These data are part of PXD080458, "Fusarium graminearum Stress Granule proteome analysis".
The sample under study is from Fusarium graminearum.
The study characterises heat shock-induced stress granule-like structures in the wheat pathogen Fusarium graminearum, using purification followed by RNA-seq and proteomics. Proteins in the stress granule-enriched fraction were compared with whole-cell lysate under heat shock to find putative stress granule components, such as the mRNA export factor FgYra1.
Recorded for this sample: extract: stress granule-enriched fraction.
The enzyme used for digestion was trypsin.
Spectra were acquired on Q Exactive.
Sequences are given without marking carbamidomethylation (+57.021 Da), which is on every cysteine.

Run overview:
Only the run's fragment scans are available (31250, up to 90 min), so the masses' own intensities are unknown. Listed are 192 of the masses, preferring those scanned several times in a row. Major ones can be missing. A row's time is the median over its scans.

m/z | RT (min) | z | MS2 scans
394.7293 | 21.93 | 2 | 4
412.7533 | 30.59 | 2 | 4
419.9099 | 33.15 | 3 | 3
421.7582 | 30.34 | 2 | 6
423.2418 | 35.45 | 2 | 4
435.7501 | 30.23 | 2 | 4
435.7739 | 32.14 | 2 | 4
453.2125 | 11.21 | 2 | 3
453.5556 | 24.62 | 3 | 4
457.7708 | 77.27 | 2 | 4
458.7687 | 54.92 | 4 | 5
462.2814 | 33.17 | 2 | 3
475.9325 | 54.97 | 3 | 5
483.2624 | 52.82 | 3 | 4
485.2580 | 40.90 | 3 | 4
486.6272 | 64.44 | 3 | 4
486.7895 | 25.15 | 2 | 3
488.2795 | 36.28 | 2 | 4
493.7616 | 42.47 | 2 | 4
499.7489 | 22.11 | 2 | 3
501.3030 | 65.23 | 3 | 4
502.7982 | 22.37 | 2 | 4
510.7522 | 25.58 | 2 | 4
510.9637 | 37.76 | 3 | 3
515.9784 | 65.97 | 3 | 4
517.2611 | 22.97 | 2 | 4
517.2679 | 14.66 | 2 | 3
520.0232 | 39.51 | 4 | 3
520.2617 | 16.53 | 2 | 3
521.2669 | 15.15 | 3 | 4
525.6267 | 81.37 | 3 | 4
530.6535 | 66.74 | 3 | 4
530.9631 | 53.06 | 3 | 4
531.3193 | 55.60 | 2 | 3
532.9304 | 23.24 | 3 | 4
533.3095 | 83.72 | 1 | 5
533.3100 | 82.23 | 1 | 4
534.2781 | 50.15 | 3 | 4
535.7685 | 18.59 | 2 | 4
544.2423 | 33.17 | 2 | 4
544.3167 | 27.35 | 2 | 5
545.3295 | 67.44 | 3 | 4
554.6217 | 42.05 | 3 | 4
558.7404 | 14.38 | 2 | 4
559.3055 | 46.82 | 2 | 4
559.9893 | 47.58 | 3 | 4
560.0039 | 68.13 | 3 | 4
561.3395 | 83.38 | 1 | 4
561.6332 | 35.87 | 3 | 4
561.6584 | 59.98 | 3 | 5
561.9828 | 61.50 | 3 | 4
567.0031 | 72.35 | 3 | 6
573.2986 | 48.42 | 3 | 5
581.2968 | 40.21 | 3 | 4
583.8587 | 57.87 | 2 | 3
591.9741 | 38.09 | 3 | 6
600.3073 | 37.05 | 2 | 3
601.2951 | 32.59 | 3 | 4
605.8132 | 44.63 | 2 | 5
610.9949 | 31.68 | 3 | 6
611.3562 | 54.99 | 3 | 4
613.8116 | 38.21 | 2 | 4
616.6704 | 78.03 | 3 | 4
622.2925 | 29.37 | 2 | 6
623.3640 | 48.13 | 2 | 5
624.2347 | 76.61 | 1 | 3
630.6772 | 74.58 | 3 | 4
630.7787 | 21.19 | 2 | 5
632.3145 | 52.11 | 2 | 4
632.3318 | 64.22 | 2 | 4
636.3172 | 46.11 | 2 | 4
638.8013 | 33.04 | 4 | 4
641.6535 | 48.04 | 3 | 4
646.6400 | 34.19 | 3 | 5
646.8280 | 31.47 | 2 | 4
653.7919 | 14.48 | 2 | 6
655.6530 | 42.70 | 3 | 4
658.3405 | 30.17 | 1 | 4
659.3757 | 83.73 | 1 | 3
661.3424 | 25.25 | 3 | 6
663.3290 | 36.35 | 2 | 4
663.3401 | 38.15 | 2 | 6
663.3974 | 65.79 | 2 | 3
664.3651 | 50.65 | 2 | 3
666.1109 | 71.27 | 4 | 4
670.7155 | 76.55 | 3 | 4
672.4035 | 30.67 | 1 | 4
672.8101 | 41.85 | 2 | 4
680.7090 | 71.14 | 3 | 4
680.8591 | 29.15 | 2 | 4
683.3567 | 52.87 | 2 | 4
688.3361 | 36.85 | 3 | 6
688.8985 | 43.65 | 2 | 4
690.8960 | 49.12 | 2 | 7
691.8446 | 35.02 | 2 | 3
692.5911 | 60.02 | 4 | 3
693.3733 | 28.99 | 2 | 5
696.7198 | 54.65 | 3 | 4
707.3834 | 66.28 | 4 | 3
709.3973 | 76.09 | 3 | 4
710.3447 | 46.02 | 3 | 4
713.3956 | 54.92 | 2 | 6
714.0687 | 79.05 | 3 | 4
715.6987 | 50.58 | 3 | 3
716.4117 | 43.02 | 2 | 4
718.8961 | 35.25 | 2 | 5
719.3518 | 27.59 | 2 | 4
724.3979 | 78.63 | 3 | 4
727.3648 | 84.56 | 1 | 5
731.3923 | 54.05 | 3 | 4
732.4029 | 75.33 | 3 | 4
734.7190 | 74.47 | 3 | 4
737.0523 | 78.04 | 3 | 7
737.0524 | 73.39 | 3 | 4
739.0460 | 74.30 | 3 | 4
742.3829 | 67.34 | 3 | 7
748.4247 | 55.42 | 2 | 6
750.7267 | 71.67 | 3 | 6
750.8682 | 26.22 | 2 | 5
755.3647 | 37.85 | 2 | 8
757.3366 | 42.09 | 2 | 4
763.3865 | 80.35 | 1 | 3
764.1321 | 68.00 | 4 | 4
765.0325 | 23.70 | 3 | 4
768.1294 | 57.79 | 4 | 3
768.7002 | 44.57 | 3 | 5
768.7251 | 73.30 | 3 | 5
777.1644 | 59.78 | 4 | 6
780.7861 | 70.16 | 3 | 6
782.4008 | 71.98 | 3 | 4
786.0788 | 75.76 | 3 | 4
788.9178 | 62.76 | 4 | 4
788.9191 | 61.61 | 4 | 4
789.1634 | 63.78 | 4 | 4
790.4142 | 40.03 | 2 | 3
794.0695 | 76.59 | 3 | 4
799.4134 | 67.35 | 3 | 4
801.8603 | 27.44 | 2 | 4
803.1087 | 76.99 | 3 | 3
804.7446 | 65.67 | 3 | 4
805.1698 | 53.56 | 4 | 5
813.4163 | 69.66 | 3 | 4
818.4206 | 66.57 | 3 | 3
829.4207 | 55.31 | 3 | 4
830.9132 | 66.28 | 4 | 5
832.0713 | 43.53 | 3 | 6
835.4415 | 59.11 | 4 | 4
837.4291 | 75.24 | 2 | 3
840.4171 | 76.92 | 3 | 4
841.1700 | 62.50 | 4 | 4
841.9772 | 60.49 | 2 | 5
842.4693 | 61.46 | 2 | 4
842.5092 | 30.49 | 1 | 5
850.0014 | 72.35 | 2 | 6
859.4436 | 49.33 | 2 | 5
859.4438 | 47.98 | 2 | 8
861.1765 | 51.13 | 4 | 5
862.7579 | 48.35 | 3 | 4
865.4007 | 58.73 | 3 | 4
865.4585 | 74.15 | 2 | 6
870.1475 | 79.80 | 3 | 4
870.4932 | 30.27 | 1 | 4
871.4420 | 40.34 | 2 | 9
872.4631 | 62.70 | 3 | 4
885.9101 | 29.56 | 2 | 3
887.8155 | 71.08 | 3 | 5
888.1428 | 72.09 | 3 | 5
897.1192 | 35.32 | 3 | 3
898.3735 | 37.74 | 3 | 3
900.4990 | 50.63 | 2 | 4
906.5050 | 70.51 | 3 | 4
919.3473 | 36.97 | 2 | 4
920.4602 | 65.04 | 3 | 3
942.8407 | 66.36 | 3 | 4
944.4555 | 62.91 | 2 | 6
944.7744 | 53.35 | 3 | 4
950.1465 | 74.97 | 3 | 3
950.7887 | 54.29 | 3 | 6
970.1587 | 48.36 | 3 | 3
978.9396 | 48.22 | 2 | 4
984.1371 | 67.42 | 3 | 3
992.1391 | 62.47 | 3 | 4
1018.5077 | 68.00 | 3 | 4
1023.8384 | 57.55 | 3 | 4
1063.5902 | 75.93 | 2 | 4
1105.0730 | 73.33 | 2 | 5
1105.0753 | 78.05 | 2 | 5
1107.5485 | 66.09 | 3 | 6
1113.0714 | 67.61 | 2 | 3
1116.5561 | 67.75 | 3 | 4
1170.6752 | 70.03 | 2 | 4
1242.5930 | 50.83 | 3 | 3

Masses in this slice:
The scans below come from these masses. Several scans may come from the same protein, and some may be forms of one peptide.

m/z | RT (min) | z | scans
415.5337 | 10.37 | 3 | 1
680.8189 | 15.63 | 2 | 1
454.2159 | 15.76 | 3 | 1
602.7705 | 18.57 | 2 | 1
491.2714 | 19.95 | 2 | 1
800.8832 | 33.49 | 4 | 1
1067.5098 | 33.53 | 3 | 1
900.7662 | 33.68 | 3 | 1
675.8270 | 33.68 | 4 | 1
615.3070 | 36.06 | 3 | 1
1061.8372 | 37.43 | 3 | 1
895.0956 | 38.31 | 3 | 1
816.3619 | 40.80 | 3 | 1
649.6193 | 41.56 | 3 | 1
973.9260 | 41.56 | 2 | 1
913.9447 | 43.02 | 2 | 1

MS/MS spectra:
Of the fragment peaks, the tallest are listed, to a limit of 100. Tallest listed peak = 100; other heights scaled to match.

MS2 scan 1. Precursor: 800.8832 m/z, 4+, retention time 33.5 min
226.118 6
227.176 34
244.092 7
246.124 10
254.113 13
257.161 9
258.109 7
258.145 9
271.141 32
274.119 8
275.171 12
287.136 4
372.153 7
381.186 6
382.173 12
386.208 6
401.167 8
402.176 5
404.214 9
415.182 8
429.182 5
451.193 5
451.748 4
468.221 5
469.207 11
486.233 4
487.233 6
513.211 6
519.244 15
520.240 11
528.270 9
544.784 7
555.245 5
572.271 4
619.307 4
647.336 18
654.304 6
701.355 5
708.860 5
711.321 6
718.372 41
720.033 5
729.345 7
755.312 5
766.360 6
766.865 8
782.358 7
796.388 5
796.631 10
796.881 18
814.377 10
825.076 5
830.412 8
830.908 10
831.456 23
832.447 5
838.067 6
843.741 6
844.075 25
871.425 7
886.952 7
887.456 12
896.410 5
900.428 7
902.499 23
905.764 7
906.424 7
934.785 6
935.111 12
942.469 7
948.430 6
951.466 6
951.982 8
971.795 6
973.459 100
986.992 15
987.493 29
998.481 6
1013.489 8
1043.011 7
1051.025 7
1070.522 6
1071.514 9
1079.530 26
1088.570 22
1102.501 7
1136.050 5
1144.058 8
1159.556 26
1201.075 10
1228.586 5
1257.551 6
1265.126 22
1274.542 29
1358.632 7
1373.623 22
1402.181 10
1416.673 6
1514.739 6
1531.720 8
Ion assignments: y2 +QK (275.171); y3 +E (404.214); y4 +D (519.244); y5 +K (647.336); y6 +A (718.372); y7 +I (831.456); y8 +A (902.499); y8^2+ (451.748); y10 +GE (1088.570); y10^2+ (544.784); y13 +EQA (1416.673); y13^2+ (708.860); y14 +D (1531.720); y14^2+ (766.360); y15^2+ +K (830.412); y16^2+ +L (886.952); y17^2+ +E (951.466); y18^2+ +A (986.992); y19^2+ +Q (1051.025); y20^2+ +G (1079.530); y20^3+ (720.033); y21^2+ +E (1144.058); y22^2+ +N (1201.075); y24^2+ +GA (1265.126); y24^3+ (843.741); y25^3+ +W (905.764); y26^3+ +S (934.785); b3 +QAA (271.141); b5 +QS (486.233); b7 +WG (729.345); y2-H2O (257.161); y2-NH3 (258.145); y3-H2O (386.208); y6-NH3 (701.355); y10-NH3 (1071.514); y17-H2O^2+ (942.469); y20-H2O^2+ (1070.522); b3-NH3 (254.113); b4-H2O (381.186); b4-NH3 (382.173); b5-H2O (468.221); b5-NH3 (469.207); b6-H2O (654.304); b7-H2O (711.321); b8-H2O (782.358); b9-H2O (896.410); b18-H2O^2+ (948.430); precursor-H2O^4+ (796.388); precursor-NH3^4+ (796.631); internal NE (244.092); internal SW-CO (246.124); internal EQ (258.109); internal SW (274.119); internal AQS (287.136); internal GANE (372.153); internal QSW (402.176); y14^2+ iso1 (766.865); precursor-NH3^4+ iso1 (796.881); y15^2+ iso1 (830.908); y16^2+ iso1 (887.456); y18^2+ iso1 (987.493)
Ranked matches: {"QAAQSWGANEGQAELKDEQAGEAIAKDEQK": "high"}
Likely co-fragmented peptide: LLVDGEPEQVDETR, 2+, precursor 800.40. Ions: b2 (227.176); y4 (520.240); y5 (619.307); y8 (973.459); y9 (1102.501); y11 (1274.542); y12 (1373.623)

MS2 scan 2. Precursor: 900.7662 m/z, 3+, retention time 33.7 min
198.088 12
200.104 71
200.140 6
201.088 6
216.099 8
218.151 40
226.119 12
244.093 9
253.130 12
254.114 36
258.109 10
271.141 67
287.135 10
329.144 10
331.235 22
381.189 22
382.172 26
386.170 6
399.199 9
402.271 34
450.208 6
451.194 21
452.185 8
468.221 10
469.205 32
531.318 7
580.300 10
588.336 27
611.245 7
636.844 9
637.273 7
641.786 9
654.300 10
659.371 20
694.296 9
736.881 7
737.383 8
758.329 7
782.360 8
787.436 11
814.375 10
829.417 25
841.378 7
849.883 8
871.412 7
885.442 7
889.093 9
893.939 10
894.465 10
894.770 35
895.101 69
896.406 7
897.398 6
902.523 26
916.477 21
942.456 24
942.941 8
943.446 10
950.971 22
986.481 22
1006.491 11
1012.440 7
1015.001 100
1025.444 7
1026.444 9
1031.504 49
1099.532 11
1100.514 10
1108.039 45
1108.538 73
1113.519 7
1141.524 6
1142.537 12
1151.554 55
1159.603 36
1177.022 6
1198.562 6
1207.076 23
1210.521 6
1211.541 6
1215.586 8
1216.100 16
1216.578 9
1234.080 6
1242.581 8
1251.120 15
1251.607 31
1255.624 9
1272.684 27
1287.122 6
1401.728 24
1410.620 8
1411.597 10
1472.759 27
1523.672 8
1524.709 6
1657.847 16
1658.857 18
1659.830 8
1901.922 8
Against scan 1, the neutral mass is about 500.23 Da lighter. Recurring here: scan 1's b3. Shifted by that mass: scan 1's y6 to 218.151 (y2 here), y7 to 331.235 (y3 here), y8 to 402.271 (y4 here), y10 to 588.336 (y6 here), y14 to 1031.504 (y10 here).
Ion assignments: y2 +AK (218.151); y3 +I (331.235); y4 +A (402.271); y5 +E (531.318); y6 +G (588.336); y7 +A (659.371); y8 +Q (787.436); y9 +E (916.477); y10 +D (1031.504); y11 +K (1159.603); y11^2+ (580.300); y12 +L (1272.684); y12^2+ (636.844); y13 +E (1401.728); y14 +A (1472.759); y14^2+ (736.881); y16 +GQ (1657.847); y16^2+ (829.417); y17^2+ +E (893.939); y18^2+ +N (950.971); y19^2+ +A (986.481); y20^2+ +G (1015.001); y21^2+ +W (1108.039); y22^2+ +S (1151.554); y23^2+ +Q (1215.586); b2 +QA (200.104); b3 +A (271.141); b4 +Q (399.199); y2-H2O (200.140); y17-NH3^2+ (885.442); y18-NH3^2+ (942.456); y20-NH3^2+ (1006.491); y21-NH3^2+ (1099.532); y23-NH3^2+ (1207.076); y24-NH3^2+ (1242.581); b3-H2O (253.130); b3-NH3 (254.114); b4-H2O (381.189); b4-NH3 (382.172); b5-H2O (468.221); b5-NH3 (469.205); b6-H2O (654.300); b8-H2O (782.360); b9-H2O (896.406); b9-NH3 (897.398); b10-H2O (1025.444); b12-H2O (1210.521); b14-H2O (1410.620); b14-NH3 (1411.597); b23-NH3^2+ (1177.022); precursor-H2O^3+ (894.770); precursor-NH3^3+ (895.101); internal QS-H2O (198.088); internal AE (201.088); internal QS (216.099); internal NE (244.093); internal EQ (258.109); internal AQS (287.135); internal QAE (329.144); internal EGQA (386.170); y14^2+ iso1 (737.383); y21^2+ iso1 (1108.538); y16 iso1 (1658.857)
Ranked matches: {"QAAQSWGANEGQAELKDEQAGEAIAK": "high"}

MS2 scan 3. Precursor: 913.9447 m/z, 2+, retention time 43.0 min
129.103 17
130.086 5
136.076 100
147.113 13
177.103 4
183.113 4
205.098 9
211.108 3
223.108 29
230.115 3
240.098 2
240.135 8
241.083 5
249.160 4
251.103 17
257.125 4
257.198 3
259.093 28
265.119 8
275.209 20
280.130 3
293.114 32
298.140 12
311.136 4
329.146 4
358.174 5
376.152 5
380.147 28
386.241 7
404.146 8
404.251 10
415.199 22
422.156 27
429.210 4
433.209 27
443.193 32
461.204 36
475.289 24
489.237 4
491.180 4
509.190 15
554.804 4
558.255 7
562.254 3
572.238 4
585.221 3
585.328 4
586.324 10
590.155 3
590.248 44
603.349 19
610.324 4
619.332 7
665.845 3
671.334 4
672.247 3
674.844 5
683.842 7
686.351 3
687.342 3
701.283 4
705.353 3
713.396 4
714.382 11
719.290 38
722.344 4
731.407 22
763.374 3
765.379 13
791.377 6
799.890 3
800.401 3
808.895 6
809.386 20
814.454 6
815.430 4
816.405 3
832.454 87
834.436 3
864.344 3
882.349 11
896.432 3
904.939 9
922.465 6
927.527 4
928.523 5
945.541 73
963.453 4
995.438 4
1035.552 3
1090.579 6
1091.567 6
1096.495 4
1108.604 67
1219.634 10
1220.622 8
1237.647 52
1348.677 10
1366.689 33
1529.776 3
Ion assignments: y1 +K (147.113); y2 +K (275.209); y3 +E (404.251); y4 +A (475.289); y5 +Q (603.349); y6 +Q (731.407); y7 +T (832.454); y8 +L (945.541); y9 +Y (1108.604); y9^2+ (554.804); y10 +E (1237.647); y10^2+ (619.332); y11 +E (1366.689); y11^2+ (683.842); y12^2+ +Y (765.379); y13^2+ +S (808.895); b2 +(-17.03)-QV (211.108); b3 +S (298.140); b4 +Y (461.204); b5 +E (590.248); b6 +E (719.290); b7 +Y (882.349); b8 +L (995.438); b9 +T (1096.495); y1-H2O (129.103); y1-NH3 (130.086); y2-H2O (257.198); y3-H2O (386.241); y5-NH3 (586.324); y6-H2O (713.396); y6-NH3 (714.382); y7-NH3 (815.430); y8-H2O (927.527); y9-NH3 (1091.567); y10-H2O (1219.634); y10-NH3 (1220.622); y10-H2O^2+ (610.324); y11-H2O (1348.677); y11-H2O^2+ (674.844); y13-H2O^2+ (799.890); b3-H2O (280.130); b4-H2O (443.193); b5-H2O (572.238); b6-H2O (701.283); b7-H2O (864.344); a2 (183.113); a4 (433.209); a5 (562.254); precursor-H2O^2+ (904.939); internal SY-CO (223.108); internal TQ (230.115); internal EE-H2O (241.083); internal SY (251.103); internal QQ (257.125); internal EE (259.093); internal YE-CO (265.119); internal YE (293.114); internal QAE-H2O (311.136); internal QAE (329.146); internal TQQ (358.174); internal SYE (380.147); internal YEE-H2O (404.146); internal YEE (422.156); internal TQQA (429.210); internal SYEE (509.190); internal YEEY (585.221); Imm-Y (136.076)
Ranked matches: {"(-17.03)-QVSYEEYLTQQAEKK": "high"}

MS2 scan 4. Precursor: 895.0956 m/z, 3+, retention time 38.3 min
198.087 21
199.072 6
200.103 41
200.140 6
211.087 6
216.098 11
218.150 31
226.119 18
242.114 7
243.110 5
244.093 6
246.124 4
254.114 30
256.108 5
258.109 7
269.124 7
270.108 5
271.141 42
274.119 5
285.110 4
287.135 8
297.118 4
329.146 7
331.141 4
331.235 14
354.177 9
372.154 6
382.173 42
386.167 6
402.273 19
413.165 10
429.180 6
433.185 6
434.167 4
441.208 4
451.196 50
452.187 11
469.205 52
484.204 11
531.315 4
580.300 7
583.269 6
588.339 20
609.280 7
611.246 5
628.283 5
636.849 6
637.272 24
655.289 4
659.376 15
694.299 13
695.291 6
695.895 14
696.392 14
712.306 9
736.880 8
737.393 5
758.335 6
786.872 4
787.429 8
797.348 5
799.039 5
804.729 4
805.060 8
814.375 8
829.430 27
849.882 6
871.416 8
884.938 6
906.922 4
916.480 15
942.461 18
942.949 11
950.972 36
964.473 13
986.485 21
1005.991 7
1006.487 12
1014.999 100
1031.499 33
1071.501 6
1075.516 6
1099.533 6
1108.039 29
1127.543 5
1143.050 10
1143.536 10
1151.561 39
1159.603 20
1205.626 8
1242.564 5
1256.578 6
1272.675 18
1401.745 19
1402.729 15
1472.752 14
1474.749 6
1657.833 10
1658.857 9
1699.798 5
Against scan 2, the neutral mass is about 17.01 Da lighter. Shared peaks include scan 2's y14^2+, y16, y16^2+, y18^2+, y19^2+, y20^2+, y21^2+ and y22^2+.
Ion assignments: y2 +AK (218.150); y3 +I (331.235); y4 +A (402.273); y5 +E (531.315); y6 +G (588.339); y7 +A (659.376); y8 +Q (787.429); y9 +E (916.480); y10 +D (1031.499); y11 +K (1159.603); y11^2+ (580.300); y12 +L (1272.675); y12^2+ (636.849); y13 +E (1401.745); y14 +A (1472.752); y14^2+ (736.880); y16 +GQ (1657.833); y16^2+ (829.430); y18^2+ +NE (950.972); y19^2+ +A (986.485); y20^2+ +G (1014.999); y21^2+ +W (1108.039); y22^2+ +S (1151.561); b3 +(-17.03)-QAA (254.114); b4 +Q (382.173); b5 +S (469.205); b6 +W (655.289); b7 +G (712.306); y2-H2O (200.140); y17-H2O^2+ (884.938); y18-NH3^2+ (942.461); y20-H2O^2+ (1005.991); y20-NH3^2+ (1006.487); y21-NH3^2+ (1099.533); y22-NH3^2+ (1143.050); y24-NH3^2+ (1242.564); b5-H2O (451.196); b6-H2O (637.272); b7-H2O (694.299); b7-NH3 (695.291); a3 (226.119); a4 (354.177); a5 (441.208); internal QS-H2O (198.087); internal AQ (200.103); internal QS (216.098); internal GAN (243.110); internal NE (244.093); internal SW-CO (246.124); internal SW-H2O (256.108); internal EQ (258.109); internal AQS-H2O (269.124); internal AAQ (271.141); internal SW (274.119); internal AQS (287.135); internal QAE (329.146); internal SWG (331.141); internal GANE (372.154); internal EGQA (386.167)
Ranked matches: {"(-17.03)-QAAQSWGANEGQAELKDEQAGEAIAK": "high"}

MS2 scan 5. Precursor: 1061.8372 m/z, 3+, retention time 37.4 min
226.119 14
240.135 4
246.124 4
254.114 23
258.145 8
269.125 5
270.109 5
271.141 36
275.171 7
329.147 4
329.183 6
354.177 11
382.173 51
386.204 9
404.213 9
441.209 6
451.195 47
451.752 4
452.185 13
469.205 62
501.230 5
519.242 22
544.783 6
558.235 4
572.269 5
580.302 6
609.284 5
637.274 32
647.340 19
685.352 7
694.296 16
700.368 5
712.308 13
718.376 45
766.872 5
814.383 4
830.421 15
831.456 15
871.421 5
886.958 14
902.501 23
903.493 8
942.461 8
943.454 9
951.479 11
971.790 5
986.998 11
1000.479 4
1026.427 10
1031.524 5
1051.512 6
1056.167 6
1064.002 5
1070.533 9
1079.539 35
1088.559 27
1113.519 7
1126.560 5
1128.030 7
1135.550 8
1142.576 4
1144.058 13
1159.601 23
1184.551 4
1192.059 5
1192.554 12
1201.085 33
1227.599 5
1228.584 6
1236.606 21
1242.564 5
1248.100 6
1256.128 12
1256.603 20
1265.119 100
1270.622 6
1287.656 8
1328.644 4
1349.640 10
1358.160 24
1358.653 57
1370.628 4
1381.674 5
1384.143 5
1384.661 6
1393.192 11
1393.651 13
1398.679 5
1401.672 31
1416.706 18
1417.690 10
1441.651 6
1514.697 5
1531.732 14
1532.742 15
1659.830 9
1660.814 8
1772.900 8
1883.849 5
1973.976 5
Against scan 1, this peptide measures about 17.01 Da lighter. The peaks in common include scan 1's y15^2+, y16^2+, y17^2+, y18^2+, y20^2+, y21^2+, y22^2+ and y24^2+.
Ion assignments: y2 +QK (275.171); y3 +E (404.213); y4 +D (519.242); y5 +K (647.340); y6 +A (718.376); y7 +I (831.456); y8 +A (902.501); y8^2+ (451.752); y9 +E (1031.524); y10 +G (1088.559); y10^2+ (544.783); y11 +A (1159.601); y11^2+ (580.302); y12 +Q (1287.656); y13 +E (1416.706); y14 +D (1531.732); y15 +K (1659.830); y15^2+ (830.421); y16 +L (1772.900); y16^2+ (886.958); y17^2+ +E (951.479); y18^2+ +A (986.998); y20^2+ +GQ (1079.539); y21^2+ +E (1144.058); y22^2+ +N (1201.085); y23^2+ +A (1236.606); y24^2+ +G (1265.119); y25^2+ +W (1358.160); y26^2+ +S (1401.672); b3 +(-17.03)-QAA (254.114); b4 +Q (382.173); b5 +S (469.205); b7 +WG (712.308); b10 +ANE (1026.427); y2-NH3 (258.145); y3-H2O (386.204); y4-H2O (501.230); y6-H2O (700.368); y11-NH3 (1142.576); y12-NH3 (1270.622); y13-H2O (1398.679); y14-NH3 (1514.697); y17-H2O^2+ (942.461); y21-NH3^2+ (1135.550); y22-H2O^2+ (1192.059); y22-NH3^2+ (1192.554); y23-H2O^2+ (1227.599); y24-NH3^2+ (1256.603); y25-NH3^2+ (1349.640); b5-H2O (451.195); b5-NH3 (452.185); b6-H2O (637.274); b7-H2O (694.296); a3 (226.119); a4 (354.177); a5 (441.209); precursor-NH3^3+ (1056.167); internal AAQ (271.141); internal QAE (329.147); y25^2+ iso1 (1358.653); y14 iso1 (1532.742)
Ranked matches: {"(-17.03)-QAAQSWGANEGQAELKDEQAGEAIAKDEQK": "high"}

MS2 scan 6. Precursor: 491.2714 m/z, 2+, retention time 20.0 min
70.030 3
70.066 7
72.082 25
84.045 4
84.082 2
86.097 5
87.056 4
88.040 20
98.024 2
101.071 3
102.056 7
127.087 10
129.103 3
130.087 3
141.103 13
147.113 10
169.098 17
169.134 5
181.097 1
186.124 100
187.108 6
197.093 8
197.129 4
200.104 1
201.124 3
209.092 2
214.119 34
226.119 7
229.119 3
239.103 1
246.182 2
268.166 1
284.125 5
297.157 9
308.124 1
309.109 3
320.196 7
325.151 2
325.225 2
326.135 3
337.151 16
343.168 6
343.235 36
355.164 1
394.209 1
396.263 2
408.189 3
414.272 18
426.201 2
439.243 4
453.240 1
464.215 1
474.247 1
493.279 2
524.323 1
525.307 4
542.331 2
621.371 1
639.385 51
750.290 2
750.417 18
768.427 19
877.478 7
Ion assignments: y1 +K (147.113); y2 +V (246.182); y3 +P (343.235); y4 +A (414.272); y5 +Q (542.331); y6 +P (639.385); y6^2+ (320.196); y7 +E (768.427); b2 +NV (214.119); y1-H2O (129.103); y1-NH3 (130.087); y3-H2O (325.225); y4-H2O (396.263); y5-NH3 (525.307); y7-H2O (750.417); b2-NH3 (197.093); b3-H2O (325.151); b3-NH3 (326.135); a1 (87.056); a2 (186.124); internal AP-CO (141.103); internal AP (169.098); internal PV-CO (169.134); internal PV (197.129); internal QA (200.104); internal VE-CO (201.124); internal PQ (226.119); internal VE (229.119); internal APV (268.166); internal PQA (297.157); internal EPQ-H2O (337.151); internal EPQ (355.164); internal PQAP (394.209); internal EPQA (426.201); internal PQAPV (493.279); Imm-P (70.066); Imm-V (72.082); Imm-E-H2O (84.045); Imm-K-NH3 (84.082); Imm-Q (101.071); Imm-E (102.056)
Ranked matches: {"NVEPQAPVK": "high"}

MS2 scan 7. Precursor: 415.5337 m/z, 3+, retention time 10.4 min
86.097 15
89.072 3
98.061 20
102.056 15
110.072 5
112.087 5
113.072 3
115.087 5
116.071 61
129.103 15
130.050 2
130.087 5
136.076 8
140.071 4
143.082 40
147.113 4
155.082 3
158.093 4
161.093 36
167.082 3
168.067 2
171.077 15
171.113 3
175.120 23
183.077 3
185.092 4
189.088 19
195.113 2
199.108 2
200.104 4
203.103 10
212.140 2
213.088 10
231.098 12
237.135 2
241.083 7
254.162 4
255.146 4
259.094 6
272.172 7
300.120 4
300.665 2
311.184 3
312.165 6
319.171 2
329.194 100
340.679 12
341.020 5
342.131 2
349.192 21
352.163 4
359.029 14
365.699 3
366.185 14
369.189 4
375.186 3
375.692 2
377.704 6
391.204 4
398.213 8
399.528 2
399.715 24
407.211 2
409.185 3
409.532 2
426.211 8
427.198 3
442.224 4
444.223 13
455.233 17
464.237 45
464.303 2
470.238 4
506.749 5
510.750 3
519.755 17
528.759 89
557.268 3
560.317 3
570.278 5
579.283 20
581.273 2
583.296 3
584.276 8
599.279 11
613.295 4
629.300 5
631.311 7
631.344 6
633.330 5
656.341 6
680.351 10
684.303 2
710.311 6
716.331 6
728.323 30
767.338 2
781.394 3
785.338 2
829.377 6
Ion assignments: y1 +R (175.120); y2 +P (272.172); y3 +G (329.194); y4 +D (444.223); y5^2+ +R (300.665); y6^2+ +P (349.192); y7^2+ +T (399.715); y8^2+ +E (464.237); y9^2+ +E (528.759); y10^2+ +T (579.283); b2 +ST (189.088); y1-NH3 (158.093); y2-H2O (254.162); y2-NH3 (255.146); y3-H2O (311.184); y3-NH3 (312.165); y4-H2O (426.211); y4-NH3 (427.198); y5-NH3 (583.296); y6-NH3 (680.351); y6-NH3^2+ (340.679); y7-NH3 (781.394); y7-NH3^2+ (391.204); y8-H2O^2+ (455.233); y9-H2O^2+ (519.755); y10-H2O^2+ (570.278); b2-H2O (171.077); b3-H2O (300.120); a2 (161.093); precursor-H2O^3+ (409.532); internal GP (155.082); internal TP-CO (171.113); internal TP (199.108); internal TE-CO (203.103); internal TE-H2O (213.088); internal TE (231.098); internal EE-H2O (241.083); internal EE (259.094); internal PRD (369.189); internal TPRD (470.238); Imm-E (102.056); Imm-R-NH3 (112.087)
Ranked matches: {"STEETPRDGPR": "high"}

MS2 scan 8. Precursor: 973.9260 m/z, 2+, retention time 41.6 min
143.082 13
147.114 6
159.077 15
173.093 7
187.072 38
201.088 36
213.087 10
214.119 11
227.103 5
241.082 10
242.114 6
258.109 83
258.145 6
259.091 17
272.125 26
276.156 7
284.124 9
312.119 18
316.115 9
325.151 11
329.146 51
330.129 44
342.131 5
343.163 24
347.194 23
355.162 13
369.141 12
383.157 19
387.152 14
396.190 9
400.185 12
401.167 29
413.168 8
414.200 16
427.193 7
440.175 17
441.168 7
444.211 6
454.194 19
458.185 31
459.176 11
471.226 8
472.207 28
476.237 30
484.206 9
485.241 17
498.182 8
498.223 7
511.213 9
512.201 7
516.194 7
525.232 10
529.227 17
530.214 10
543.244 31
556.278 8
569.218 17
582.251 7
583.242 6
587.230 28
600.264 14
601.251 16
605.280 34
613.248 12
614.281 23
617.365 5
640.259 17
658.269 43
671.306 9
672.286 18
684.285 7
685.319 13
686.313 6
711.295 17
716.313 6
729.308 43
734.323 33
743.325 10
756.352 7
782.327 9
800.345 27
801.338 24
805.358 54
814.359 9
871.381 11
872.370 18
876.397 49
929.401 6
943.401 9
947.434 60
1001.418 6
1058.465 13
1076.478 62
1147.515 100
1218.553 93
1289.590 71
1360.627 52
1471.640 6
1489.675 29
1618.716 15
Ion assignments: y1 +K (147.114); y2 +E (276.156); y3 +A (347.194); y4 +E (476.237); y5 +E (605.280); y6 +E (734.323); y7 +A (805.358); y8 +A (876.397); y9 +A (947.434); y10 +E (1076.478); y11 +A (1147.515); y12 +A (1218.553); y13 +A (1289.590); y14 +A (1360.627); y15 +E (1489.675); y16 +E (1618.716); b2 +DA (187.072); b3 +A (258.109); b4 +A (329.146); b5 +E (458.185); b6 +E (587.230); b7 +A (658.269); b8 +A (729.308); b9 +A (800.345); b10 +A (871.381); y2-H2O (258.145); y6-H2O (716.313); y10-H2O (1058.465); b5-H2O (440.175); b6-H2O (569.218); b7-H2O (640.259); b8-H2O (711.295); b9-H2O (782.327); a2 (159.077); internal AA (143.082); internal AE-CO (173.093); internal AE (201.088); internal AAA (214.119); internal EE-H2O (241.082); internal EE (259.091); internal AAE (272.125); internal AEE-H2O (312.119); internal AEE (330.129); internal AAAE (343.163); internal AAEE (401.167); internal AEEE (459.176)
Ranked matches: {"DAAAEEAAAAEAAAEEEAEK": "high"}

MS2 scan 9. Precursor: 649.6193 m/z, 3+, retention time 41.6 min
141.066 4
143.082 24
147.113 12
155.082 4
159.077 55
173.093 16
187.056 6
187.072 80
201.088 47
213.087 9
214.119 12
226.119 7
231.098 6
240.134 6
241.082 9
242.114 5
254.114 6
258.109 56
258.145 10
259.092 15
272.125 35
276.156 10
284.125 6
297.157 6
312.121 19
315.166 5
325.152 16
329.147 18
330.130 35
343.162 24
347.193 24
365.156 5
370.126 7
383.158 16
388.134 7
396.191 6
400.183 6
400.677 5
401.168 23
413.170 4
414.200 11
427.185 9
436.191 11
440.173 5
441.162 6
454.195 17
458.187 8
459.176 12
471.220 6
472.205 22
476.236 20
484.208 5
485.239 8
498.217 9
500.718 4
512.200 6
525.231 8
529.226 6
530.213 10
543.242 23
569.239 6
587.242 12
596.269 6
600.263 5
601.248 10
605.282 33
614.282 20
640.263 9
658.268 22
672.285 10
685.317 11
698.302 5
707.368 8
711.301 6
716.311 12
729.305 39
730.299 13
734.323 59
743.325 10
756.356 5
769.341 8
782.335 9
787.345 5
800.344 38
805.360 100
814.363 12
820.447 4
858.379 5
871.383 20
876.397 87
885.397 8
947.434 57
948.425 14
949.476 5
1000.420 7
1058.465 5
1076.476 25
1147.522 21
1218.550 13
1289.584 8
The same neutral mass as scan 8, in a different charge state and at about the same time. Shared peaks include that scan's y6, y7, y8, y9, y10, y11, y12 and y13.
Ion assignments: y1 +K (147.113); y2 +E (276.156); y3 +A (347.193); y4 +E (476.236); y5 +E (605.282); y6 +E (734.323); y7 +A (805.360); y8 +A (876.397); y9 +A (947.434); y10 +E (1076.476); y11 +A (1147.522); y12 +A (1218.550); y13 +A (1289.584); b2 +DA (187.072); b3 +A (258.109); b4 +A (329.147); b5 +E (458.187); b7 +EA (658.268); b8 +A (729.305); b9 +A (800.344); b10 +A (871.383); b11 +E (1000.420); y2-H2O (258.145); y6-H2O (716.311); y7-H2O (787.345); y8-H2O (858.379); y10-H2O (1058.465); b7-H2O (640.263); b8-H2O (711.301); b9-H2O (782.335); a2 (159.077); internal AA (143.082); internal AE-CO (173.093); internal AE (201.088); internal AAA (214.119); internal EE-CO (231.098); internal EE-H2O (241.082); internal AAE-H2O (254.114); internal EE (259.092); internal AAE (272.125); internal AEE-H2O (312.121); internal AEE (330.130); internal AAAE (343.162); internal EEE-H2O (370.126); internal EEE (388.134); internal AAEE (401.168); internal AEEE (459.176)
Ranked matches: {"DAAAEEAAAAEAAAEEEAEK": "high"}

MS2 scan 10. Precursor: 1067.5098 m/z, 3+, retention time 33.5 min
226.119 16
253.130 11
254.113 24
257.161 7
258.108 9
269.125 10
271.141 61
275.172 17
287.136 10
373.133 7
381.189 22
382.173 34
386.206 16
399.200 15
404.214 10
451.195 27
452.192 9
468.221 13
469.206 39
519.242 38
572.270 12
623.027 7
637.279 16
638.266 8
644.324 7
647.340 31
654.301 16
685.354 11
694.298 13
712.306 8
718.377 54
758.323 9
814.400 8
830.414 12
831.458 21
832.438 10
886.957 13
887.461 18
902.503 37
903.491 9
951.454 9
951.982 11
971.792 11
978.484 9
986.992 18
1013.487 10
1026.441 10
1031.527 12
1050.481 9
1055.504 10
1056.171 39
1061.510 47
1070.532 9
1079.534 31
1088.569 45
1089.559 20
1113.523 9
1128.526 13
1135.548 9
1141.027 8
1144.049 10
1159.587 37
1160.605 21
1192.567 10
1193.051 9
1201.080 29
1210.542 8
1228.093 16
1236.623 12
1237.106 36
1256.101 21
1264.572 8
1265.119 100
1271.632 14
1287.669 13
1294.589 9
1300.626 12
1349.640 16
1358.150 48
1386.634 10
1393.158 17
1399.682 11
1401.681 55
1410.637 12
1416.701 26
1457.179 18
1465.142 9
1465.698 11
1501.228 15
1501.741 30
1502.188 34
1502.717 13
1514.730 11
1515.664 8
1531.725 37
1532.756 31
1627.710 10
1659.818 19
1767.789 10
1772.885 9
Same neutral mass as scan 1, at another charge and at about the same time. Shared peaks include scan 1's y14, y15^2+, y16^2+, y18^2+, y20^2+, y21^2+, y22^2+ and y24^2+.
Ion assignments: y2 +QK (275.172); y3 +E (404.214); y4 +D (519.242); y5 +K (647.340); y6 +A (718.377); y7 +I (831.458); y8 +A (902.503); y9 +E (1031.527); y10 +G (1088.569); y11 +A (1159.587); y12 +Q (1287.669); y12^2+ (644.324); y13 +E (1416.701); y14 +D (1531.725); y15 +K (1659.818); y15^2+ (830.414); y16 +L (1772.885); y16^2+ (886.957); y18^2+ +AE (986.992); y20^2+ +GQ (1079.534); y21^2+ +E (1144.049); y22^2+ +N (1201.080); y24^2+ +GA (1265.119); y25^2+ +W (1358.150); y26^2+ +S (1401.681); y27^2+ +Q (1465.698); y28^2+ +A (1501.228); b3 +QAA (271.141); b4 +Q (399.200); y2-H2O (257.161); y3-H2O (386.206); y10-H2O (1070.532); y13-NH3 (1399.682); y18-NH3^2+ (978.484); y21-NH3^2+ (1135.548); y22-NH3^2+ (1192.567); y23-NH3^2+ (1228.093); y24-H2O^2+ (1256.101); y25-NH3^2+ (1349.640); y26-NH3^2+ (1393.158); y27-NH3^2+ (1457.179); b3-H2O (253.130); b3-NH3 (254.113); b4-H2O (381.189); b4-NH3 (382.173); b5-H2O (468.221); b5-NH3 (469.206); b6-H2O (654.301); b7-NH3 (712.306); b10-NH3 (1026.441); b12-H2O (1210.542); b17-NH3 (1767.789); b22-H2O^2+ (1141.027); precursor-H2O^3+ (1061.510); internal EQ (258.108); internal AQS-H2O (269.125); internal AQS (287.136); internal DEQ (373.133); y16^2+ iso1 (887.461); y28^2+ iso1 (1501.741)
Ranked matches: {"QAAQSWGANEGQAELKDEQAGEAIAKDEQK": "high"}

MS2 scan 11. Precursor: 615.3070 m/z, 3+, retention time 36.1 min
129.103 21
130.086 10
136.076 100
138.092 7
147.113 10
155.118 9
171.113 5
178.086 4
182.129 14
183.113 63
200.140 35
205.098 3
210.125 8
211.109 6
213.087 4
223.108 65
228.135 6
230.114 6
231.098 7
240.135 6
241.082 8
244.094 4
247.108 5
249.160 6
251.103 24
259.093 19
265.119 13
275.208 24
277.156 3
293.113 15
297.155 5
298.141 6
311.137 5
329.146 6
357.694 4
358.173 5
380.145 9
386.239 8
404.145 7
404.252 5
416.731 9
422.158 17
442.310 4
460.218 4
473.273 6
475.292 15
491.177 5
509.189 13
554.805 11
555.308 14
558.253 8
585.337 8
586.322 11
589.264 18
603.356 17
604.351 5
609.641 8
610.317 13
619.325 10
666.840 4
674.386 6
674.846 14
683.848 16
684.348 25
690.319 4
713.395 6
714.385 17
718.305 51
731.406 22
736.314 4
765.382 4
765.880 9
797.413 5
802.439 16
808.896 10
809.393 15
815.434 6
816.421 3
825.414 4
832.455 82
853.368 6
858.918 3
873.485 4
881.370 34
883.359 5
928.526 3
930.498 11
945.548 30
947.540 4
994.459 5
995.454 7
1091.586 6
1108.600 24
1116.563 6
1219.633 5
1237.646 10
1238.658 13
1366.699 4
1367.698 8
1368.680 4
Against scan 3, the neutral mass is about 17.02 Da heavier. Recurring here: that scan's y9, y9^2+, y10, y10^2+, y11, y11^2+, y12^2+ and y13^2+. Shifted by that mass: that scan's b2 to 228.135, b6 to 736.314.
Ion assignments: y1 +K (147.113); y2 +K (275.208); y3 +E (404.252); y4 +A (475.292); y6 +QQ (731.406); y7 +T (832.455); y7^2+ (416.731); y8 +L (945.548); y8^2+ (473.273); y9 +Y (1108.600); y9^2+ (554.805); y10 +E (1237.646); y10^2+ (619.325); y11 +E (1366.699); y11^2+ (683.848); y12^2+ +Y (765.382); y13^2+ +S (808.896); b2 +QV (228.135); b6 (736.314); y1-H2O (129.103); y1-NH3 (130.086); y3-H2O (386.239); y5-H2O (585.337); y5-NH3 (586.322); y6-H2O (713.395); y6-NH3 (714.385); y6-NH3^2+ (357.694); y7-NH3 (815.434); y9-NH3 (1091.586); y10-H2O (1219.633); y10-H2O^2+ (610.317); y11-H2O^2+ (674.846); b2-H2O (210.125); b2-NH3 (211.109); b3-H2O (297.155); b3-NH3 (298.141); b4-H2O (460.218); b5-H2O (589.264); b6-H2O (718.305); b7-H2O (881.370); b8-H2O (994.459); a2 (200.140); internal SY-CO (223.108); internal TQ (230.114); internal EE-CO (231.098); internal EE-H2O (241.082); internal YL-CO (249.160); internal SY (251.103); internal EE (259.093); internal YE-CO (265.119); internal YL (277.156); internal YE (293.113); internal QAE-H2O (311.137); internal QAE (329.146); internal TQQ (358.173); internal SYE (380.145); internal YEE-H2O (404.145); internal YEE (422.158); internal SYEE (509.189); Imm-Y (136.076); y9^2+ iso1 (555.308); y11^2+ iso1 (684.348); y13^2+ iso1 (809.393); y10 iso1 (1238.658)
Ranked matches: {"QVSYEEYLTQQAEKK": "high"}
Likely co-fragmented peptide: LGEGAGASLDLAR, 2+, precursor 615.33. Ions: b2 (171.113); y6 (674.386); y8 (802.439); y9 (873.485); y10 (930.498); y12 (1116.563)

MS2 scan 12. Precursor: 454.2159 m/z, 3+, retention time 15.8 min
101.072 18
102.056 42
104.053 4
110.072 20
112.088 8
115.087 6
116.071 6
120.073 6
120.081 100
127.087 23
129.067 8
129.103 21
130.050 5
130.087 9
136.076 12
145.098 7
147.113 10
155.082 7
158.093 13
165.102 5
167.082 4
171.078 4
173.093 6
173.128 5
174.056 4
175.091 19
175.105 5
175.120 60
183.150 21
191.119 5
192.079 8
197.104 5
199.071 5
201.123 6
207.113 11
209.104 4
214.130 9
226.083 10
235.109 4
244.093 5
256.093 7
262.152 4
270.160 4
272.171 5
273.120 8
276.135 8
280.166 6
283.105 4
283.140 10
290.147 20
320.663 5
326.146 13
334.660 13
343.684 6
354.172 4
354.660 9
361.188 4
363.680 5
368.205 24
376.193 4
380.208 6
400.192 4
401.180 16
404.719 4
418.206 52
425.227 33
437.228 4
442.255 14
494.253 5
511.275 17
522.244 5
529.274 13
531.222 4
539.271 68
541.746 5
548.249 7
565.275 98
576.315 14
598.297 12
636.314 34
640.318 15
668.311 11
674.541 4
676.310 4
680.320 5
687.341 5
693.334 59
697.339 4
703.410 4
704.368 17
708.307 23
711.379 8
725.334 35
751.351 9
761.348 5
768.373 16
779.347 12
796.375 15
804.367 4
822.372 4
Ion assignments: y1 +R (175.120); y2 +D (290.147); y3 +Q (418.206); y4 +F (565.275); y4^2+ (283.140); y5 +A (636.314); y6 +G (693.334); y7 +E (822.372); b2 +RG (214.130); b4 +PG (368.205); b5 +G (425.227); b6 +N (539.271); b7 +E (668.311); b7^2+ (334.660); b8 +G (725.334); b9 +A (796.375); y1-NH3 (158.093); y2-NH3 (273.120); y3-H2O (400.192); y3-NH3 (401.180); y4-NH3 (548.249); y6-NH3 (676.310); y7-H2O (804.367); b2-NH3 (197.104); b6-NH3 (522.244); b7-NH3^2+ (326.146); b8-NH3 (708.307); b8-NH3^2+ (354.660); b9-NH3 (779.347); a6 (511.275); a7 (640.318); a8 (697.339); a9 (768.373); internal GP-CO (127.087); internal GA (129.067); internal GP (155.082); internal NE-H2O (226.083); internal NE (244.093); internal FQ (276.135); Imm-Q (101.072); Imm-E (102.056); Imm-R-NH3 (112.088); Imm-F (120.081)
Ranked matches: {"RGPGGNEGAFQDR": "high"}

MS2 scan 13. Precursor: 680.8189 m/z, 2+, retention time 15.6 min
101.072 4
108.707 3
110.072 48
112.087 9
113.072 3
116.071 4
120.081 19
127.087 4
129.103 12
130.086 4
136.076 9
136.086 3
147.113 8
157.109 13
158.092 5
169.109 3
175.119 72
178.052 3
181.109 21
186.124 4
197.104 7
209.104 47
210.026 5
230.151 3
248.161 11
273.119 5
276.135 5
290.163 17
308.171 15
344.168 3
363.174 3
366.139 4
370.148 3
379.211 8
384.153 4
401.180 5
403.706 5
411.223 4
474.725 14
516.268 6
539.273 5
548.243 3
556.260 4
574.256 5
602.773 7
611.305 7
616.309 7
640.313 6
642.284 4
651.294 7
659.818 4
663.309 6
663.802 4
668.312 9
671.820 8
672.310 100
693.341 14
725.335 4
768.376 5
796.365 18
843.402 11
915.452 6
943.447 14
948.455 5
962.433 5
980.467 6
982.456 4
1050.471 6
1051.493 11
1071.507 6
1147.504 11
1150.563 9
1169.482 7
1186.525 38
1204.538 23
Same neutral mass as scan 12, at another charge and at about the same time. The peaks in common include that scan's b6, b7, b8, b9, y1 and y6.
Ion assignments: y1 +R (175.119); y6 (693.341); y10 (1050.471); y11 +P (1147.504); y11^2+ (574.256); y12 +G (1204.538); y12^2+ (602.773); b6 (539.273); b7 +E (668.312); b8 +G (725.335); b8^2+ (363.174); b9 +A (796.365); b10 +F (943.447); b11 +Q (1071.507); b12 +D (1186.525); y1-H2O (157.109); y1-NH3 (158.092); y2-NH3 (273.119); y3-NH3 (401.180); y4-NH3 (548.243); b2-NH3 (197.104); b7-NH3 (651.294); b12-NH3 (1169.482); a9 (768.376); a10 (915.452); precursor-H2O^2+ (671.820); precursor-NH3^2+ (672.310); internal FQ (276.135); Imm-Q (101.072); Imm-R-NH3 (112.087); Imm-F (120.081)
Ranked matches: {"RGPGGNEGAFQDR": "high"}
Likely co-fragmented peptide: HAVAHGNFNYTK, 2+, precursor 679.83. Ions: y1 (147.113); b2 (209.104); y2 (248.161); b3 (308.171); b4 (379.211); y3 (411.223); b5 (516.268); y7 (843.402); y8 (980.467); y9 (1051.493); y10 (1150.563)

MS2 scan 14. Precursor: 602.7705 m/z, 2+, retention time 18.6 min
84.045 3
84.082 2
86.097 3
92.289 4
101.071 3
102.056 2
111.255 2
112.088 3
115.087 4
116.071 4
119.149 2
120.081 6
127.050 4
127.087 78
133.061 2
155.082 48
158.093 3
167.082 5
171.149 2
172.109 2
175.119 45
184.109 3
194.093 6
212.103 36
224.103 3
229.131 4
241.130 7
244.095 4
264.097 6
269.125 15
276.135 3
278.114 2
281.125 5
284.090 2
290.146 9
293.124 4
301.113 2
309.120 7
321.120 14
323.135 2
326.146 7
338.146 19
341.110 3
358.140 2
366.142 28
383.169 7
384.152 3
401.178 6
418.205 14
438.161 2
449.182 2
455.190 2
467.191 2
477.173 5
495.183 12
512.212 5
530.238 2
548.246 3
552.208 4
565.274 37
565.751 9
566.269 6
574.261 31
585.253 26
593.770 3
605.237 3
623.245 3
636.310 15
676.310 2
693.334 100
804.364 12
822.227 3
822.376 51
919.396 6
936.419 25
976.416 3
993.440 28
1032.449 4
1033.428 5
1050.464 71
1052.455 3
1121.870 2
Compared with scan 13, this peptide measures about 156.10 Da lighter. The peaks in common include that scan's y1, y6, y10 and y11^2+. Shifted by that mass: scan 13's b6 to 383.169 (b5 here), b7 to 512.212 (b6 here).
Ion assignments: y1 +R (175.119); y2 +D (290.146); y3 +Q (418.205); y4 +F (565.274); y5 +A (636.310); y6 +G (693.334); y7 +E (822.376); y8 +N (936.419); y9 +G (993.440); y10 +G (1050.464); y11^2+ +P (574.261); b2 +GP (155.082); b3 +G (212.103); b4 +G (269.125); b5 +N (383.169); b6 +E (512.212); y1-NH3 (158.093); y3-NH3 (401.178); y4-NH3 (548.246); y6-NH3 (676.310); y7-H2O (804.364); y8-NH3 (919.396); y9-NH3 (976.416); y10-H2O (1032.449); y10-NH3 (1033.428); y11-NH3^2+ (565.751); b3-H2O (194.093); b5-NH3 (366.142); b6-NH3 (495.183); b7-NH3 (552.208); b8-NH3 (623.245); a2 (127.087); a3 (184.109); a4 (241.130); precursor-H2O^2+ (593.770); internal NE (244.095); internal FQ (276.135); internal GNE (301.113); internal PGGN (326.146); internal PGGNE (455.190); Imm-E-H2O (84.045); Imm-Q (101.071); Imm-E (102.056); Imm-R-NH3 (112.088); Imm-F (120.081)
Ranked matches: {"GPGGNEGAFQDR": "high"}

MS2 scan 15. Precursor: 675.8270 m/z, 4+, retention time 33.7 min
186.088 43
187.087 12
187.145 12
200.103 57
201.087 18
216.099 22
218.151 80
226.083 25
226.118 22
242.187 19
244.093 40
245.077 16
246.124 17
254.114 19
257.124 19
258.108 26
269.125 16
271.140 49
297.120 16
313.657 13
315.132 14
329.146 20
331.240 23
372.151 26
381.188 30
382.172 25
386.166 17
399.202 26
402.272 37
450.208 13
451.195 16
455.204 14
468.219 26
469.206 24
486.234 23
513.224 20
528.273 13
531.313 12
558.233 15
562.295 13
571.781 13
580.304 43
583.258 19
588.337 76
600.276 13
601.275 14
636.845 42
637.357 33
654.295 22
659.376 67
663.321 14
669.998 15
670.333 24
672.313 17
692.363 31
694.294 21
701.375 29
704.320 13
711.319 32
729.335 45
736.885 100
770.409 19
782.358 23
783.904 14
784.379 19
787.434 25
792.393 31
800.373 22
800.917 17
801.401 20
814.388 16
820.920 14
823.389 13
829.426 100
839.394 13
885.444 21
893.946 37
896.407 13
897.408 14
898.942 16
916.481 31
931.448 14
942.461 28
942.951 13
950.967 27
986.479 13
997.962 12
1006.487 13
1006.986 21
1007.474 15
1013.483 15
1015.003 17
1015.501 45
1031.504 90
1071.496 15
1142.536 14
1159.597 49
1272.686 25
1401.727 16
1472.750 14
The same neutral mass as scan 2, at another charge and at about the same time. Shared peaks include that scan's y13, y14, y14^2+, y16^2+, y17^2+, y18^2+, y19^2+ and y20^2+.
Ion assignments: y2 +AK (218.151); y4 +AI (402.272); y5 +E (531.313); y6 +G (588.337); y7 +A (659.376); y8 +Q (787.434); y9 +E (916.481); y10 +D (1031.504); y11 +K (1159.597); y11^2+ (580.304); y12 +L (1272.686); y12^2+ (636.845); y13 +E (1401.727); y13^2+ (701.375); y14 +A (1472.750); y14^2+ (736.885); y15^2+ +Q (800.917); y16^2+ +G (829.426); y17^2+ +E (893.946); y18^2+ +N (950.967); y19^2+ +A (986.479); y20^2+ +G (1015.003); b2 +QA (200.103); b3 +A (271.140); b4 +Q (399.202); b5 +S (486.234); b6 +W (672.313); b7 +G (729.335); b8 +A (800.373); y8-NH3 (770.409); y10-H2O (1013.483); y13-H2O^2+ (692.363); y15-NH3^2+ (792.393); y16-NH3^2+ (820.920); y17-NH3^2+ (885.444); y18-NH3^2+ (942.461); y20-NH3^2+ (1006.487); b3-NH3 (254.114); b4-H2O (381.188); b4-NH3 (382.172); b5-H2O (468.219); b5-NH3 (469.206); b6-H2O (654.295); b7-H2O (711.319); b8-H2O (782.358); b9-H2O (896.407); internal AN (186.088); internal AE (201.087); internal QS (216.099); internal NE-H2O (226.083); internal LK (242.187); internal NE (244.093); internal DE (245.077); internal GQA (257.124); internal EQ (258.108); internal ANE-H2O (297.120); internal ANE (315.132); internal QAE (329.146); internal GANE (372.151); internal EGQA (386.166); b9-H2O iso1 (897.408); y20-NH3^2+ iso1 (1006.986)
Ranked matches: {"QAAQSWGANEGQAELKDEQAGEAIAK": "high"}

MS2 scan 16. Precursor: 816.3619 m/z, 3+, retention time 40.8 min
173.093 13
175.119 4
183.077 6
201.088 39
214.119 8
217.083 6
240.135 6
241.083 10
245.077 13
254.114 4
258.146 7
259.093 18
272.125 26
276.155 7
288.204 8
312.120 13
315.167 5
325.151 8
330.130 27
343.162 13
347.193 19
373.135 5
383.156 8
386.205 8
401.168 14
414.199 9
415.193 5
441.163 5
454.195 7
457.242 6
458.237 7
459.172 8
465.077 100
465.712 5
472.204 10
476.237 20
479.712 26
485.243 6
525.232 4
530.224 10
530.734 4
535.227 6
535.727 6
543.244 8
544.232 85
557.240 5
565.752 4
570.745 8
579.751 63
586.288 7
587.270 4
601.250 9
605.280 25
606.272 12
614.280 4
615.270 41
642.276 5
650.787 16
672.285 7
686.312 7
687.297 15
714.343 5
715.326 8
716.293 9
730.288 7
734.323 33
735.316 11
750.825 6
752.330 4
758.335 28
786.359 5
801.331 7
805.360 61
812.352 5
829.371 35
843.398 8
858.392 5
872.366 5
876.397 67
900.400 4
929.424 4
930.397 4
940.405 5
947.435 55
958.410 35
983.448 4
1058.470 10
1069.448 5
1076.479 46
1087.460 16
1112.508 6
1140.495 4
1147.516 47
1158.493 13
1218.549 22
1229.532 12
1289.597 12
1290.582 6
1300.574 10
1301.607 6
Against scan 8, the neutral mass is about 500.23 Da heavier. Shared peaks include that scan's y6, y7, y8, y9, y10, y11, y12 and y13. Shifted by that mass: scan 8's b2 to 687.297 (b6 here), b3 to 758.335 (b7 here), b4 to 829.371 (b8 here), b5 to 958.410 (b9 here), b6 to 1087.460 (b10 here).
Ion assignments: y2 +EK (276.155); y3 +A (347.193); y4 +E (476.237); y5 +E (605.280); y6 +E (734.323); y7 +A (805.360); y8 +A (876.397); y9 +A (947.435); y10 +E (1076.479); y11 +A (1147.516); y12 +A (1218.549); y13 +A (1289.597); b2 +DE (245.077); b3 +Q (373.135); b6 +KDA (687.297); b7 +A (758.335); b8 +A (829.371); b8^2+ (415.193); b9 +E (958.410); b9^2+ (479.712); b10 +E (1087.460); b10^2+ (544.232); b11 +A (1158.493); b11^2+ (579.751); b12 +A (1229.532); b12^2+ (615.270); b13 +A (1300.574); b13^2+ (650.787); b14^2+ +A (686.312); b15^2+ +E (750.825); y2-H2O (258.146); y5-H2O (587.270); y8-H2O (858.392); y9-H2O (929.424); y9-NH3^2+ (465.712); y10-H2O (1058.470); y10-NH3^2+ (530.224); y11-NH3^2+ (565.752); b8-NH3 (812.352); b9-H2O (940.405); b10-H2O (1069.448); b10-H2O^2+ (535.227); b11-H2O (1140.495); b11-H2O^2+ (570.745); b13-NH3^2+ (642.276); a2 (217.083); internal AE-CO (173.093); internal AE-H2O (183.077); internal AE (201.088); internal AAA (214.119); internal EE-H2O (241.083); internal AAE-H2O (254.114); internal EE (259.093); internal AAE (272.125); internal AEE-H2O (312.120); internal KDA (315.167); internal AEE (330.130); internal AAAE (343.162); internal EQK (386.205); internal AAEE (401.168); internal AEEE (459.172); b10-H2O^2+ iso1 (535.727)
Ranked matches: {"DEQKDAAAEEAAAAEAAAEEEAEK": "high"}

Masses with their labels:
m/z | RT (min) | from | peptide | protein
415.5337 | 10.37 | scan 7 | STEETPRDGPR | Hyaluronan/mRNA-binding protein domain-containing protein (A0A4E9E6Y0)
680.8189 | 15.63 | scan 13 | RGPGGNEGAFQDR | Hyaluronan/mRNA-binding protein domain-containing protein (A0A4E9E6Y0)
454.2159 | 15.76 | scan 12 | RGPGGNEGAFQDR | Hyaluronan/mRNA-binding protein domain-containing protein (A0A4E9E6Y0)
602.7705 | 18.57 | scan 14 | GPGGNEGAFQDR | Hyaluronan/mRNA-binding protein domain-containing protein (A0A4E9E6Y0)
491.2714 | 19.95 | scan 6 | NVEPQAPVK | Hyaluronan/mRNA-binding protein domain-containing protein (A0A4E9E6Y0)
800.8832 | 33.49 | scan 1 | QAAQSWGANEGQAELKDEQAGEAIAKDEQK | Hyaluronan/mRNA-binding protein domain-containing protein (A0A4E9E6Y0)
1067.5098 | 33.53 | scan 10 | QAAQSWGANEGQAELKDEQAGEAIAKDEQK | Hyaluronan/mRNA-binding protein domain-containing protein (A0A4E9E6Y0)
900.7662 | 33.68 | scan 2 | QAAQSWGANEGQAELKDEQAGEAIAK | Hyaluronan/mRNA-binding protein domain-containing protein (A0A4E9E6Y0)
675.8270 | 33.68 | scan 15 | QAAQSWGANEGQAELKDEQAGEAIAK | Hyaluronan/mRNA-binding protein domain-containing protein (A0A4E9E6Y0)
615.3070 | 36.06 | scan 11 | QVSYEEYLTQQAEKK | Hyaluronan/mRNA-binding protein domain-containing protein (A0A4E9E6Y0)
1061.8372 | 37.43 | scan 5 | (-17.03)-QAAQSWGANEGQAELKDEQAGEAIAKDEQK | Hyaluronan/mRNA-binding protein domain-containing protein (A0A4E9E6Y0)
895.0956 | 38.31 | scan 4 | (-17.03)-QAAQSWGANEGQAELKDEQAGEAIAK | Hyaluronan/mRNA-binding protein domain-containing protein (A0A4E9E6Y0)
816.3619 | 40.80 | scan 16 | DEQKDAAAEEAAAAEAAAEEEAEK | Hyaluronan/mRNA-binding protein domain-containing protein (A0A4E9E6Y0)
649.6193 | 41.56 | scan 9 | DAAAEEAAAAEAAAEEEAEK | Hyaluronan/mRNA-binding protein domain-containing protein (A0A4E9E6Y0)
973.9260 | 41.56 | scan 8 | DAAAEEAAAAEAAAEEEAEK | Hyaluronan/mRNA-binding protein domain-containing protein (A0A4E9E6Y0)
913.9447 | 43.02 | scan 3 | (-17.03)-QVSYEEYLTQQAEKK | Hyaluronan/mRNA-binding protein domain-containing protein (A0A4E9E6Y0)

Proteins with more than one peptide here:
- Scans 1, 2, 3, 4, 5, 6, 7, 8, 9, 10, 11, 12, 13, 14, 15 and 16: 9 peptides of Hyaluronan/mRNA-binding protein domain-containing protein (FUG_LOCUS103866, A0A4E9E6Y0, Gibberella zeae). These scans cover residues 40-48, 57-69, 80-90 and 126-190 of its 316 residues.